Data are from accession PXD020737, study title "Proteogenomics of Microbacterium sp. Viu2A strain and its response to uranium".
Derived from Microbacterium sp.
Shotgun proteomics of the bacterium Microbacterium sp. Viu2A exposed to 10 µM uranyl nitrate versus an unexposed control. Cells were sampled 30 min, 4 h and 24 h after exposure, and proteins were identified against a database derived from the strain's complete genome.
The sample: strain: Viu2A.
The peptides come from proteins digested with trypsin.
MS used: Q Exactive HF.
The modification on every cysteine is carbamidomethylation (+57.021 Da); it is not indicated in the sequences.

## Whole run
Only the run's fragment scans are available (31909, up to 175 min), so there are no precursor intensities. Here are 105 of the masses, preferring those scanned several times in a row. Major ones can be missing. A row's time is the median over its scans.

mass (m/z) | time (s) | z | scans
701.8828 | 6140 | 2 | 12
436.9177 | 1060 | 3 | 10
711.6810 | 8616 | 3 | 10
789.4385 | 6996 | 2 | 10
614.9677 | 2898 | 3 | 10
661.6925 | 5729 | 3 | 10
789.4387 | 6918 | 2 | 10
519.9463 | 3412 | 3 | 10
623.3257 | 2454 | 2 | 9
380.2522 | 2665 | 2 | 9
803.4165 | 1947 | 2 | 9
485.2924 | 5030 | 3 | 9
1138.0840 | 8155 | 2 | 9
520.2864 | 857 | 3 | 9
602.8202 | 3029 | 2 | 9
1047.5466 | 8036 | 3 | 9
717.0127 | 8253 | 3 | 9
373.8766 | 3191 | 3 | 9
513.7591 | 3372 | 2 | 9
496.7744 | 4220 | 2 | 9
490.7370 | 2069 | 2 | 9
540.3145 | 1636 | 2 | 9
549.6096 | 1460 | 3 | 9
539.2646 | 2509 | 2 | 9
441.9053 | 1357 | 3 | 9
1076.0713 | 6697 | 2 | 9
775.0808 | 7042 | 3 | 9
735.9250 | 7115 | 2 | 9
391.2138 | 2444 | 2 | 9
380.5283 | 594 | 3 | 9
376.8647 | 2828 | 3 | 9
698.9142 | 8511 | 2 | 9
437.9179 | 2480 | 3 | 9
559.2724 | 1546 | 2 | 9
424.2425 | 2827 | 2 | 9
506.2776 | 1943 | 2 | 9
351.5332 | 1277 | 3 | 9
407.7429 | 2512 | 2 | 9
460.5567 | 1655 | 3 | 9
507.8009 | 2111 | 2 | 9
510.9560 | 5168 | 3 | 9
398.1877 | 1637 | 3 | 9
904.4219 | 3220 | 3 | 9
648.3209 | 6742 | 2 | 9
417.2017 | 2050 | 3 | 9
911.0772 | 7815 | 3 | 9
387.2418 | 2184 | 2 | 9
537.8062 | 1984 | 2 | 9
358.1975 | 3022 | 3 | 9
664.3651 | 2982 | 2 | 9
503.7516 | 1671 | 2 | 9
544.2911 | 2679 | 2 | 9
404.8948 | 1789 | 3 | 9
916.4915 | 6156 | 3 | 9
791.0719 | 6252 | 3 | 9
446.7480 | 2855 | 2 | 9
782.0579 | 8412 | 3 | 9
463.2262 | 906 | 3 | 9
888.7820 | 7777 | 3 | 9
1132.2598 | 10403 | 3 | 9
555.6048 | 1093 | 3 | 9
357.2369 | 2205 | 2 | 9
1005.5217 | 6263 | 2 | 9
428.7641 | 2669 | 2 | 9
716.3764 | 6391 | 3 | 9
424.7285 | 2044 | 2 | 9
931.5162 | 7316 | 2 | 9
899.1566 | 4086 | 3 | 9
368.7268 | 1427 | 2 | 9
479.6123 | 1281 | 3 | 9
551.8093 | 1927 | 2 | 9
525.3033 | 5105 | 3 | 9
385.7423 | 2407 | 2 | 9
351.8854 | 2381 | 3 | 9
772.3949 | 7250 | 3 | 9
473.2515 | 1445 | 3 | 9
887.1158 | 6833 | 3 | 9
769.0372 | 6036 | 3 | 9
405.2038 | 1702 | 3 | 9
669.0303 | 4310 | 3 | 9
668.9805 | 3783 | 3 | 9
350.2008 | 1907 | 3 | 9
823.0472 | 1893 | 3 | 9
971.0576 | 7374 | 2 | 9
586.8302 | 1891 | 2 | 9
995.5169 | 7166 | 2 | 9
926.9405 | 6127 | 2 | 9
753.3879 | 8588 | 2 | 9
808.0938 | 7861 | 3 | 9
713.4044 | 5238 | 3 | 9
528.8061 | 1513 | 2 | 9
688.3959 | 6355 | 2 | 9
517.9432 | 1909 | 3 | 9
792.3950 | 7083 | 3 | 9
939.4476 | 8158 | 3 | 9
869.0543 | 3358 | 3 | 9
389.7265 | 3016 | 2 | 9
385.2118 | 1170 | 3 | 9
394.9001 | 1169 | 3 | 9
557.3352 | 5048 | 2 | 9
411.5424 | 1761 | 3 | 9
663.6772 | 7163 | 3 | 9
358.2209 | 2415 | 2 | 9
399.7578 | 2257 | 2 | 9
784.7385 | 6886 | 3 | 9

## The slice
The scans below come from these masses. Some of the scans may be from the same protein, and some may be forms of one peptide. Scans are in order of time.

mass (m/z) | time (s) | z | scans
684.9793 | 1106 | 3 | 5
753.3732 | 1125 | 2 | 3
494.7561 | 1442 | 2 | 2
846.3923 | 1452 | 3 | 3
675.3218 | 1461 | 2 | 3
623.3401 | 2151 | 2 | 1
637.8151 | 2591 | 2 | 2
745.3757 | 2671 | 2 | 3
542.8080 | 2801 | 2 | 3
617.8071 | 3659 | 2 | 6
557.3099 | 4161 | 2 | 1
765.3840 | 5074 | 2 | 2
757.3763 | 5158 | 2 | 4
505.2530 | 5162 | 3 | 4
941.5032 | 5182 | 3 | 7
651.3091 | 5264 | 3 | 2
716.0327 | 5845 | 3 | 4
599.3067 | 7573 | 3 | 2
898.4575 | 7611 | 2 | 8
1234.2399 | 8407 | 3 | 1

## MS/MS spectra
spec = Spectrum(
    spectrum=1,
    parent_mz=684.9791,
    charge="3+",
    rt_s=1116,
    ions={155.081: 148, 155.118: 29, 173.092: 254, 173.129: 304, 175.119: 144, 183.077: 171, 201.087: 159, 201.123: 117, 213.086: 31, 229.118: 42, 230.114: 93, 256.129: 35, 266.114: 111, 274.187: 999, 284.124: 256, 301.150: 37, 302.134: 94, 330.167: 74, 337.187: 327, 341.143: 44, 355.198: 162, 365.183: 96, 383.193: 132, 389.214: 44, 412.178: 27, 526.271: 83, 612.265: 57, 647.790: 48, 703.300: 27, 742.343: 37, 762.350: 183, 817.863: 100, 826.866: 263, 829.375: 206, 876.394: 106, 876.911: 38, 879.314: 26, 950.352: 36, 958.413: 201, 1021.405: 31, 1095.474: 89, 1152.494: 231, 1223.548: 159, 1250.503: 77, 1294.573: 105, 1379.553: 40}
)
Explained peaks:
175.119,y1+
274.187,y2+
389.214,y3+
526.271,y4+
742.343,y6+
829.375,y7+
958.413,y8+
1095.474,y9+
1152.494,y10+
1223.548,y11+
612.265,y11++
1294.573,y12+
647.790,y12++
762.350,y14++
826.866,y15++
876.394,y16++
201.087,b2+
302.134,b3+
703.300,y13-NH3++
817.863,y15-H2O++
183.077,b2-H2O+
284.124,b3-H2O+
383.193,b4-H2O+
173.092,a2+
173.129,int. TV-CO
201.123,int. TV
229.118,int. VE
230.114,int. TQ
301.150,int. TQA
330.167,int. TVE
Best hit: EATVETQAAGHESSEHDVR (near certain, 99%)

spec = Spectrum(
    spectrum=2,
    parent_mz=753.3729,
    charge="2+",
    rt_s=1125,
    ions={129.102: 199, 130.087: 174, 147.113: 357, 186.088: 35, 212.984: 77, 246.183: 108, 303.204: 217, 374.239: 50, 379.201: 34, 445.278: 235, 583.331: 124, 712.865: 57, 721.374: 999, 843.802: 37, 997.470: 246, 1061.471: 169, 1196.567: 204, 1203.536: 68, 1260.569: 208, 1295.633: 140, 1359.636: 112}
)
Explained peaks:
147.113,y1+
246.183,y2+
303.204,y3+
374.239,y4+
445.278,y5+
583.331,b5+
1061.471,b9+
1203.536,b11+
1260.569,b12+
1359.636,b13+
129.102,y1-H2O+
130.087,y1-NH3+
997.470,b9-CH4SO+
1196.567,b12-CH4SO+
1295.633,b13-CH4SO+
721.374,precursor-CH4SO++
186.088,int. GQ
Best hit: RGQIQSM(+15.99)EDAAGVK (very likely, 90%)

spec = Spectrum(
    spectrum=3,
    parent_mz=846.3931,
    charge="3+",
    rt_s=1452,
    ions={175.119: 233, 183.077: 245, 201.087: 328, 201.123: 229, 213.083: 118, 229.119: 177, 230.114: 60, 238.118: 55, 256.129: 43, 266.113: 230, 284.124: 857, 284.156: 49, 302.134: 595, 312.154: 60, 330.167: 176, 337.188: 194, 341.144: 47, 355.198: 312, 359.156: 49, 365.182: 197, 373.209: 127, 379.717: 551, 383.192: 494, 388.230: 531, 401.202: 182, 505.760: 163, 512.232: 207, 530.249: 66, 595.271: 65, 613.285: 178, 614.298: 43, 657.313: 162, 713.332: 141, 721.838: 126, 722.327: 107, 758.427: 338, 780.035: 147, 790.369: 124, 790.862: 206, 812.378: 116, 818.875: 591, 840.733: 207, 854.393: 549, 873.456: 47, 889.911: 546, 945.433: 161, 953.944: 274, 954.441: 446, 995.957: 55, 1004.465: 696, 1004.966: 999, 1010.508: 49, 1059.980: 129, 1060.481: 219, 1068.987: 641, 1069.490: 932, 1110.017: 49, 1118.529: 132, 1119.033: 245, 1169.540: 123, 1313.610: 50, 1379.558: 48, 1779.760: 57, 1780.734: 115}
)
Compared with scan 1, this peptide measures about 484.24 Da heavier. The peaks in common include that scan's b2+, b3+ and y1+. Shifted by that mass, divided by the ion's charge: that scan's y2+ to 758.427 (y7+ here), y3+ to 873.456 (y8+ here), y4+ to 1010.508 (y9+ here), y7+ to 1313.610 (y12+ here), y11++ to 854.393 (y16++ here).
Explained peaks:
175.119,y1+
388.230,y4+
758.427,y7+
379.717,y7++
873.456,y8+
1010.508,y9+
505.760,y9++
1313.610,y12+
657.313,y12++
721.838,y13++
790.369,y14++
818.875,y15++
854.393,y16++
889.911,y17++
953.944,y18++
1004.465,y19++
1068.987,y20++
1118.529,y21++
201.087,b2+
302.134,b3+
401.202,b4+
530.249,b5+
945.433,y18-NH3++
995.957,y19-NH3++
1059.980,y20-H2O++
1060.481,y20-NH3++
1110.017,y21-NH3++
183.077,b2-H2O+
284.124,b3-H2O+
383.192,b4-H2O+
512.232,b5-H2O+
613.285,b6-H2O+
812.378,b8-H2O+
373.209,a4+
201.123,int. TV
229.119,int. VE
230.114,int. TQ
312.154,int. TVE-H2O
330.167,int. TVE
341.144,int. ETQ-H2O
359.156,int. ETQ
954.441,y18++ 13C
1004.966,y19++ 13C
1069.490,y20++ 13C
1119.033,y21++ 13C
Best hit: EATVETQAAGHESSEHDVRDAAAR (near certain, 99%)

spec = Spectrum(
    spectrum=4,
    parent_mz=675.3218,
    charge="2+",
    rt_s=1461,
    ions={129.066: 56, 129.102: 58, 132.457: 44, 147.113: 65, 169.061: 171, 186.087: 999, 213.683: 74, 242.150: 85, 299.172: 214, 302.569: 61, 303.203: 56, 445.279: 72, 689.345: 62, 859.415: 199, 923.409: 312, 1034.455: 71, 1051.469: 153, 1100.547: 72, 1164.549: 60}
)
Against scan 2, this peptide measures about 156.10 Da lighter. Recurring here: that scan's y1+, y3+ and y5+.
Explained peaks:
147.113,y1+
303.203,y3+
445.279,y5+
689.345,y7+
923.409,y9+
1051.469,y10+
1164.549,y11+
186.087,b2+
299.172,b3+
129.102,y1-H2O+
859.415,y9-CH4SO+
1034.455,y10-NH3+
169.061,b2-NH3+
129.066,int. AG
242.150,int. QI
Best hit: GQIQSM(+15.99)EDAAGVK (near certain, 99%)

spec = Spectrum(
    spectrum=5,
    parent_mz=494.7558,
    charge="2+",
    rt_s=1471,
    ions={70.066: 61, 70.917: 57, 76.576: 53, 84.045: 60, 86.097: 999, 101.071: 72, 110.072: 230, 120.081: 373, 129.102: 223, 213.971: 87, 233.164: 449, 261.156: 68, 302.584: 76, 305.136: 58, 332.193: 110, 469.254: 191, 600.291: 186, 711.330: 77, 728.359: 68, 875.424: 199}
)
Explained peaks:
332.193,y3+
469.254,y4+
600.291,y5+
875.424,y7+
261.156,b2+
728.359,b6+
129.102,y1-H2O+
711.330,b6-NH3+
233.164,a2+
84.045,immonium Q-NH3
86.097,immonium L/I
101.071,immonium Q
110.072,immonium H
120.081,immonium F
Best hit: IFQMHANK (near certain, 99%)

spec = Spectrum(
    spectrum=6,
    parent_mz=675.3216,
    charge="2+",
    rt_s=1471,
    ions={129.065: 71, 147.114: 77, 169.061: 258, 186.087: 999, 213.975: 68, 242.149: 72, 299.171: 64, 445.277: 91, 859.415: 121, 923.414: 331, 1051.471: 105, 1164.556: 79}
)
Same precursor as scan 4 and at about the same time. Recurring here: scan 4's b2+, b3+, y1+, y5+, y9+, y10+ and y11+.
Explained peaks:
147.114,y1+
445.277,y5+
923.414,y9+
1051.471,y10+
1164.556,y11+
186.087,b2+
299.171,b3+
859.415,y9-CH4SO+
169.061,b2-NH3+
129.065,int. AG
242.149,int. QI
Best hit: GQIQSM(+15.99)EDAAGVK (very likely, 90%)

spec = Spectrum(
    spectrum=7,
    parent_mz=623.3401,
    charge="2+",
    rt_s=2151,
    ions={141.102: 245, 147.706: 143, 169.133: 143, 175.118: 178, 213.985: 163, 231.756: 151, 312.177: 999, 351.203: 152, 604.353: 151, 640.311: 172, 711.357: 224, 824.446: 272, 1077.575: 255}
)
Explained peaks:
175.118,y1+
312.177,y2+
640.311,y6+
711.357,y7+
824.446,y8+
1077.575,y11+
141.102,a2+
351.203,int. PGPV
Best hit: APGPVLAAAADHR (near certain, 99%)

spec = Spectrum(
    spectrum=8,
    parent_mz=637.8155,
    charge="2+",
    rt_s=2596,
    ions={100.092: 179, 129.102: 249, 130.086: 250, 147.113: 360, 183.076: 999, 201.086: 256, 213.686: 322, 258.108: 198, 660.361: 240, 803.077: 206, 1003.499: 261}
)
Explained peaks:
147.113,y1+
660.361,y6+
1003.499,y9+
201.086,b2+
129.102,y1-H2O+
130.086,y1-NH3+
183.076,b2-H2O+
258.108,int. AAD
Best hit: (+42.01)-SAADDIKNAAEK (very likely, 90%)

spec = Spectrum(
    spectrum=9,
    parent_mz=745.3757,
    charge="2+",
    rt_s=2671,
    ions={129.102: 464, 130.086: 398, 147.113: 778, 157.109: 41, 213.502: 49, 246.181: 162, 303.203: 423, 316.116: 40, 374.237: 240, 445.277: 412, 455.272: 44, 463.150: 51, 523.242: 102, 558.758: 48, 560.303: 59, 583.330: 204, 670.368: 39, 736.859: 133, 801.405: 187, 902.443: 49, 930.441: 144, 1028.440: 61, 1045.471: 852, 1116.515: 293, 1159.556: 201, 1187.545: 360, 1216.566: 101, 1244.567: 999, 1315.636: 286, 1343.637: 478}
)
Against scan 2, the neutral mass is about 15.99 Da lighter. Shared peaks include that scan's b5+, y1+, y2+, y3+, y4+ and y5+. Shifted by that mass: that scan's b9+ to 1045.471, b11+ to 1187.545, b12+ to 1244.567, b13+ to 1343.637.
Explained peaks:
147.113,y1+
246.181,y2+
303.203,y3+
374.237,y4+
445.277,y5+
560.303,y6+
455.272,b4+
583.330,b5+
670.368,b6+
801.405,b7+
930.441,b8+
1045.471,b9+
523.242,b9++
1116.515,b10+
558.758,b10++
1187.545,b11+
1244.567,b12+
1343.637,b13+
129.102,y1-H2O+
130.086,y1-NH3+
1315.636,y13-H2O+
1028.440,b9-NH3+
1159.556,a11+
1216.566,a12+
736.859,precursor-NH3++
316.116,int. EDA
463.150,int. SMED
Best hit: RGQIQSMEDAAGVK (near certain, 99%)

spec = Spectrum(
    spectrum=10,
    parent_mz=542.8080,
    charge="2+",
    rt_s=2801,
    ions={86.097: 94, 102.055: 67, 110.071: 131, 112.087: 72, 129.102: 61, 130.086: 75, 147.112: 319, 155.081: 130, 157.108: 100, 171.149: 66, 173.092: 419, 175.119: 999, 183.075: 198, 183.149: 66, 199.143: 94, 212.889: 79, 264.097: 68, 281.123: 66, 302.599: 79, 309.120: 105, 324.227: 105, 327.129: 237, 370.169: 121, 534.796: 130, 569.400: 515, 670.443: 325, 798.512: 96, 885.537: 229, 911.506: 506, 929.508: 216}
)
Explained peaks: -
Best hit: no peptide assigned

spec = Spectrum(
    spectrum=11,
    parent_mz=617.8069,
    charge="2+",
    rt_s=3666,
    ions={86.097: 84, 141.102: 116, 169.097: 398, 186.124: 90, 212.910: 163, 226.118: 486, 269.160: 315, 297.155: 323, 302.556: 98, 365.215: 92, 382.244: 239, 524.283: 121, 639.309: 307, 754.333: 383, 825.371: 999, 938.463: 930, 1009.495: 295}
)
Explained peaks:
524.283,y4+
639.309,y5+
754.333,y6+
825.371,y7+
938.463,y8+
1009.495,y9+
226.118,b3+
297.155,b4+
269.160,a4+
141.102,int. PA-CO
169.097,int. PA
86.097,immonium L/I
Best hit: AGPALADDFTTR (near certain, 99%)

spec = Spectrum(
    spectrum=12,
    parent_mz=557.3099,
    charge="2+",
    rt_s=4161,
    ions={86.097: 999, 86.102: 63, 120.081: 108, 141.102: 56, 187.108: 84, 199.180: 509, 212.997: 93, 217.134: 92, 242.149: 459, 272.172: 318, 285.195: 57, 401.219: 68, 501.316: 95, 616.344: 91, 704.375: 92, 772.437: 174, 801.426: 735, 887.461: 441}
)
Explained peaks:
272.172,y2+
401.219,y3+
704.375,y6+
801.426,y7+
242.149,b3+
86.097,immonium L/I
120.081,immonium F
Best hit: AGLAPFGVEPR (very likely, 90%)

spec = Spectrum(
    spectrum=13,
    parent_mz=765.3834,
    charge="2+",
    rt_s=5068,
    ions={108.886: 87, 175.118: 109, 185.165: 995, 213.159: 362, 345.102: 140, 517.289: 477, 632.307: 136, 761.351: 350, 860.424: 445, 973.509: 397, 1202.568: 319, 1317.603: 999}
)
Explained peaks:
175.118,y1+
517.289,y4+
632.307,y5+
761.351,y6+
860.424,y7+
973.509,y8+
1202.568,y11+
1317.603,y12+
213.159,b2+
185.165,a2+
345.102,int. DGGD
Best hit: IVDGGDIVEDGWVR (near certain, 99%)

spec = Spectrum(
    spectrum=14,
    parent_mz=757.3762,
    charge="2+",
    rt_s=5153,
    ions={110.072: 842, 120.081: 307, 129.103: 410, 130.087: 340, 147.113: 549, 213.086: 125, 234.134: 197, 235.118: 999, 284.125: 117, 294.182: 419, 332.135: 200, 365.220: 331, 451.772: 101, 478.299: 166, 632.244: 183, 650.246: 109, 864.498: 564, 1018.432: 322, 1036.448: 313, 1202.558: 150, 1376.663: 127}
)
Explained peaks:
147.113,y1+
294.182,y2+
365.220,y3+
478.299,y4+
864.498,y8+
1376.663,y13+
235.118,b2+
650.246,b6+
1036.448,b10+
129.103,y1-H2O+
130.087,y1-NH3+
332.135,b3-H2O+
632.244,b6-H2O+
1018.432,b10-H2O+
1202.558,b12-H2O+
213.086,int. PD
284.125,int. PDA
110.072,immonium H
120.081,immonium F
Best hit: HPDANDPFAALAFK (near certain, 99%)

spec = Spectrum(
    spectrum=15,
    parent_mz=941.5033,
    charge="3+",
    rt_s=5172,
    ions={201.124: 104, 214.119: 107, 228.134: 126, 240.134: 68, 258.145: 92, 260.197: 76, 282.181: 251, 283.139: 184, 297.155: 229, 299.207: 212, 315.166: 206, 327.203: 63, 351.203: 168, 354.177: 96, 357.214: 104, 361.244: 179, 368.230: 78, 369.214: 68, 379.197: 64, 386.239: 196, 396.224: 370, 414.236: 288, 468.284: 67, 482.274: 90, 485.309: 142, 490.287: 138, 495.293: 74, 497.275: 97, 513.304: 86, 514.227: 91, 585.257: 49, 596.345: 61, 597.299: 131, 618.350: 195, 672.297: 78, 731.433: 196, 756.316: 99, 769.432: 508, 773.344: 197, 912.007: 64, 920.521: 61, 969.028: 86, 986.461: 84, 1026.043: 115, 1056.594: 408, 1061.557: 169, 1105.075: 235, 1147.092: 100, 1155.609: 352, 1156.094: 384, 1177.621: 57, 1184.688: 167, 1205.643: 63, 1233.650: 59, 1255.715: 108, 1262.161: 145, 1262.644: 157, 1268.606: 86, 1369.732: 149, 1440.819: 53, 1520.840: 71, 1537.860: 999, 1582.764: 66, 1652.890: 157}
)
Explained peaks:
260.197,y2+
361.244,y3+
490.287,y4+
618.350,y5+
731.433,y6+
1056.594,y9+
1184.688,y10+
1255.715,y11+
1440.819,y13+
1537.860,y14+
769.432,y14++
1652.890,y15+
912.007,y17++
969.028,y18++
1026.043,y19++
1061.557,y20++
1105.075,y21++
1155.609,y22++
1233.650,y24++
1262.161,y25++
357.214,b4+
414.236,b5+
513.304,b6+
1520.840,y14-NH3+
1147.092,y22-NH3++
282.181,b3-H2O+
396.224,b5-H2O+
495.293,b6-H2O+
596.345,b7-H2O+
1268.606,b14-NH3+
386.239,a5+
485.309,a6+
201.124,int. SL
214.119,int. GGV
228.134,int. LGG
240.134,int. SLG-H2O
258.145,int. SLG
283.139,int. PAN
315.166,int. AKD
327.203,int. LGGV
354.177,int. PANA
482.274,int. PANAK
597.299,int. PANAKD
Best hit: VSLGGVTSANNGLDPANAKDPILQETIK (near certain, 99%)

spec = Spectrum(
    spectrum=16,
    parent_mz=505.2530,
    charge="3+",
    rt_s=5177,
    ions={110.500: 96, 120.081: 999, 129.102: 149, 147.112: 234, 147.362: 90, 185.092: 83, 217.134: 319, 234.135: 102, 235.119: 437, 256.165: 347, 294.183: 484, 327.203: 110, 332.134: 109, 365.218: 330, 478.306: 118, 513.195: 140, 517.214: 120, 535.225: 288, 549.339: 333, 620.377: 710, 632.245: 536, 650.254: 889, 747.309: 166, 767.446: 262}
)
The same neutral mass as scan 14, at another charge and at about the same time. Shared peaks include scan 14's b2+, b6+, y1+, y2+, y3+ and y4+.
Explained peaks:
147.112,y1+
294.183,y2+
365.218,y3+
478.306,y4+
549.339,y5+
620.377,y6+
767.446,y7+
235.119,b2+
535.225,b5+
650.254,b6+
747.309,b7+
129.102,y1-H2O+
332.134,b3-H2O+
517.214,b5-H2O+
632.245,b6-H2O+
256.165,int. AAL
327.203,int. AALA
513.195,int. PDAND
120.081,immonium F
Best hit: HPDANDPFAALAFK (near certain, 99%)

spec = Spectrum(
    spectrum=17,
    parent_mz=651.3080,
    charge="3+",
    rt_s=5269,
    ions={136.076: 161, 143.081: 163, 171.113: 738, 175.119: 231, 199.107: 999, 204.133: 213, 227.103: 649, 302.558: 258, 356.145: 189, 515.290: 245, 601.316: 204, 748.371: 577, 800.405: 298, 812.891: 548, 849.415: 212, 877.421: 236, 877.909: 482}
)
Explained peaks:
175.119,y1+
515.290,y9++
601.316,y11++
748.371,y13++
812.891,y14++
877.421,y15++
199.107,b2+
800.405,y7-NH3+
171.113,a2+
227.103,int. PE
356.145,int. PEE
136.076,immonium Y
Best hit: TPEEYMGDVIGDLNSRR (very likely, 90%)

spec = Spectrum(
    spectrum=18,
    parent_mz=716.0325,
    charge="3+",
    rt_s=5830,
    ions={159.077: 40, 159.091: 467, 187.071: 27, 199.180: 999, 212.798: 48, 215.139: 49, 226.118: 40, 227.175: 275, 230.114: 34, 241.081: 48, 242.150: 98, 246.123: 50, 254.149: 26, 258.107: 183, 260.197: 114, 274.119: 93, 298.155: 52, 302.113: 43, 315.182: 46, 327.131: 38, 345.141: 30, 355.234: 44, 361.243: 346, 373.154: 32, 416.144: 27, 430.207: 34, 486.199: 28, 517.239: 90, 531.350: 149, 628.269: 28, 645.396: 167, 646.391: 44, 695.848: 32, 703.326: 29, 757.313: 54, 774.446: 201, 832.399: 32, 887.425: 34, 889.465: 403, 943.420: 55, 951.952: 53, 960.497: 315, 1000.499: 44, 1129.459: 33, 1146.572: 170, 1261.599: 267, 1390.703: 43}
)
Explained peaks:
260.197,y2+
361.243,y3+
531.350,y5+
645.396,y6+
774.446,y7+
889.465,y8+
960.497,y9+
1146.572,y10+
1261.599,y11+
227.175,b2+
355.234,b3+
1000.499,b8+
887.425,y15-H2O++
951.952,y16-NH3++
199.180,a2+
159.077,int. AD-CO
187.071,int. AD
215.139,int. IT
230.114,int. QE-CO
242.150,int. LQ
246.123,int. SW-CO
258.107,int. QE
274.119,int. SW
302.113,int. DW
315.182,int. WK
327.131,int. QES-H2O
345.141,int. QES
430.207,int. WKD
517.239,int. SWKD
159.091,immonium W
Best hit: LLQESWKDWADENGITIK (near certain, 99%)

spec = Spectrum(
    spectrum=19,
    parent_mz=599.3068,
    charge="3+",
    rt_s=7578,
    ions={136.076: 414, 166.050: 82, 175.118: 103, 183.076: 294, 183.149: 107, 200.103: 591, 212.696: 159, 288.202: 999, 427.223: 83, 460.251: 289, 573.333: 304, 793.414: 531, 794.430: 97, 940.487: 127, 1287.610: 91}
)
Explained peaks:
175.118,y1+
288.202,y2+
460.251,y4+
573.333,y5+
793.414,y7+
940.487,y8+
1287.610,y11+
200.103,b2+
183.076,b2-NH3+
136.076,immonium Y
Best hit: AQVPLSEMFGYIGDLR (near certain, 99%)

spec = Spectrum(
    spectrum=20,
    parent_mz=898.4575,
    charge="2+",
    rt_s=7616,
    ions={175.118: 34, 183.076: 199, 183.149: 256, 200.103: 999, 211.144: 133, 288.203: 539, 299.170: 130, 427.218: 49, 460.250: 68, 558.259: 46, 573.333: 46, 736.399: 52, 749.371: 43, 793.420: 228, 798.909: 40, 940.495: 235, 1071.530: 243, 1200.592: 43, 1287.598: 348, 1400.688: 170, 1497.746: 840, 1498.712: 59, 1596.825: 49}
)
The same neutral mass as scan 19, in a different charge state. Shared peaks include that scan's b2+, y1+, y2+, y4+, y5+, y7+, y8+ and y11+.
Explained peaks:
175.118,y1+
288.203,y2+
460.250,y4+
573.333,y5+
736.399,y6+
793.420,y7+
940.495,y8+
1071.530,y9+
1200.592,y10+
1287.598,y11+
1400.688,y12+
1497.746,y13+
749.371,y13++
1596.825,y14+
798.909,y14++
200.103,b2+
299.170,b3+
183.076,b2-NH3+
183.149,int. PL-CO
211.144,int. PL
427.218,int. PLSE
558.259,int. PLSEM
Best hit: AQVPLSEMFGYIGDLR (near certain, 99%)

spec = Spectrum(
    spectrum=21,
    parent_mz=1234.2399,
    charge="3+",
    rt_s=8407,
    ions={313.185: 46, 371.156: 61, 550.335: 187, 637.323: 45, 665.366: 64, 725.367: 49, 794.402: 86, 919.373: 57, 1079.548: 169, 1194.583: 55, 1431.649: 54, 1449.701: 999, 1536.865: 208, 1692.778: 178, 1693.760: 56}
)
Explained peaks:
550.335,y4+
665.366,y5+
794.402,y6+
1079.548,y8+
1194.583,y9+
1449.701,y12+
725.367,y12++
1692.778,y14+
313.185,b3+
371.156,int. PGTD
Best hit: IQATTGTPAWCAGFESGTATGWPGTDWVEDYVLR (toss-up, 60%)

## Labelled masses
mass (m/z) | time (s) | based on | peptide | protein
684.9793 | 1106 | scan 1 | EATVETQAAGHESSEHDVR | rpsQ
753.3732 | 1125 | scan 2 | RGQIQSM(+15.99)EDAAGVK | fusA
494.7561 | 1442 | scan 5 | IFQMHANK | fusA
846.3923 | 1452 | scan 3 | EATVETQAAGHESSEHDVRDAAAR | rpsQ
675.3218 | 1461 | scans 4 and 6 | GQIQSM(+15.99)EDAAGVK | fusA
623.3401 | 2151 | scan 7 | APGPVLAAAADHR | nagA
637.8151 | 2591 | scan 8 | (+42.01)-SAADDIKNAAEK | CsbD family protein (A0ACD4B4J5)
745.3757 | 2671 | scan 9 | RGQIQSMEDAAGVK | fusA
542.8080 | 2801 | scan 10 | unknown | -
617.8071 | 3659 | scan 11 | AGPALADDFTTR | ABC transporter substrate-binding protein (A0AAJ5VCV5)
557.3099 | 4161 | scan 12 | AGLAPFGVEPR | Methionine aminopeptidase (A0A4Y4B157)
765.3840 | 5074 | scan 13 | IVDGGDIVEDGWVR | nagA
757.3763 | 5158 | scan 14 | HPDANDPFAALAFK | fusA
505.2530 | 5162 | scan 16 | HPDANDPFAALAFK | fusA
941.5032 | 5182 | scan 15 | VSLGGVTSANNGLDPANAKDPILQETIK | Extracellular solute-binding protein (A0AAJ5V9D1)
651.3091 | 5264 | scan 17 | TPEEYMGDVIGDLNSRR | fusA
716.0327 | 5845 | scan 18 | LLQESWKDWADENGITIK | Extracellular solute-binding protein (A0AAJ5V9D1)
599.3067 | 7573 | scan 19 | AQVPLSEMFGYIGDLR | fusA
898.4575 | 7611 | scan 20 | AQVPLSEMFGYIGDLR | fusA
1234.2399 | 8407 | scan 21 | IQATTGTPAWCAGFESGTATGWPGTDWVEDYVLR (uncertain) | Extracellular solute-binding protein (A0AAJ5V9D1), if the peptide is right

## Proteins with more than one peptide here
- Scans 1 and 3: 2 peptides of Small ribosomal subunit protein uS17 (rpsQ, A0AAD3ZZC7, Microbacterium maritypicum). These scans cover residues 6-29 of its 110 residues.
- Scans 2, 4, 5, 6, 9, 14, 16, 17, 19 and 20: 6 peptides of Elongation factor G (fusA, A0A4Y4B0X9, Microbacterium maritypicum). These scans cover residues 310-323, 363-370, 622-651 and 655-670 of its 704 residues.
- Scans 7 and 13: 2 peptides of N-acetylglucosamine-6-phosphate deacetylase (nagA, A0AAD3ZYK9, Microbacterium maritypicum). These scans cover residues 18-31 and 238-250 of its 390 residues.
- Scans 15 and 18: 2 peptides of Extracellular solute-binding protein (PWF71_13310, A0AAJ5V9D1, Microbacterium maritypicum). These scans cover residues 58-75 and 358-385 of its 438 residues. Scan 21 may belong here too.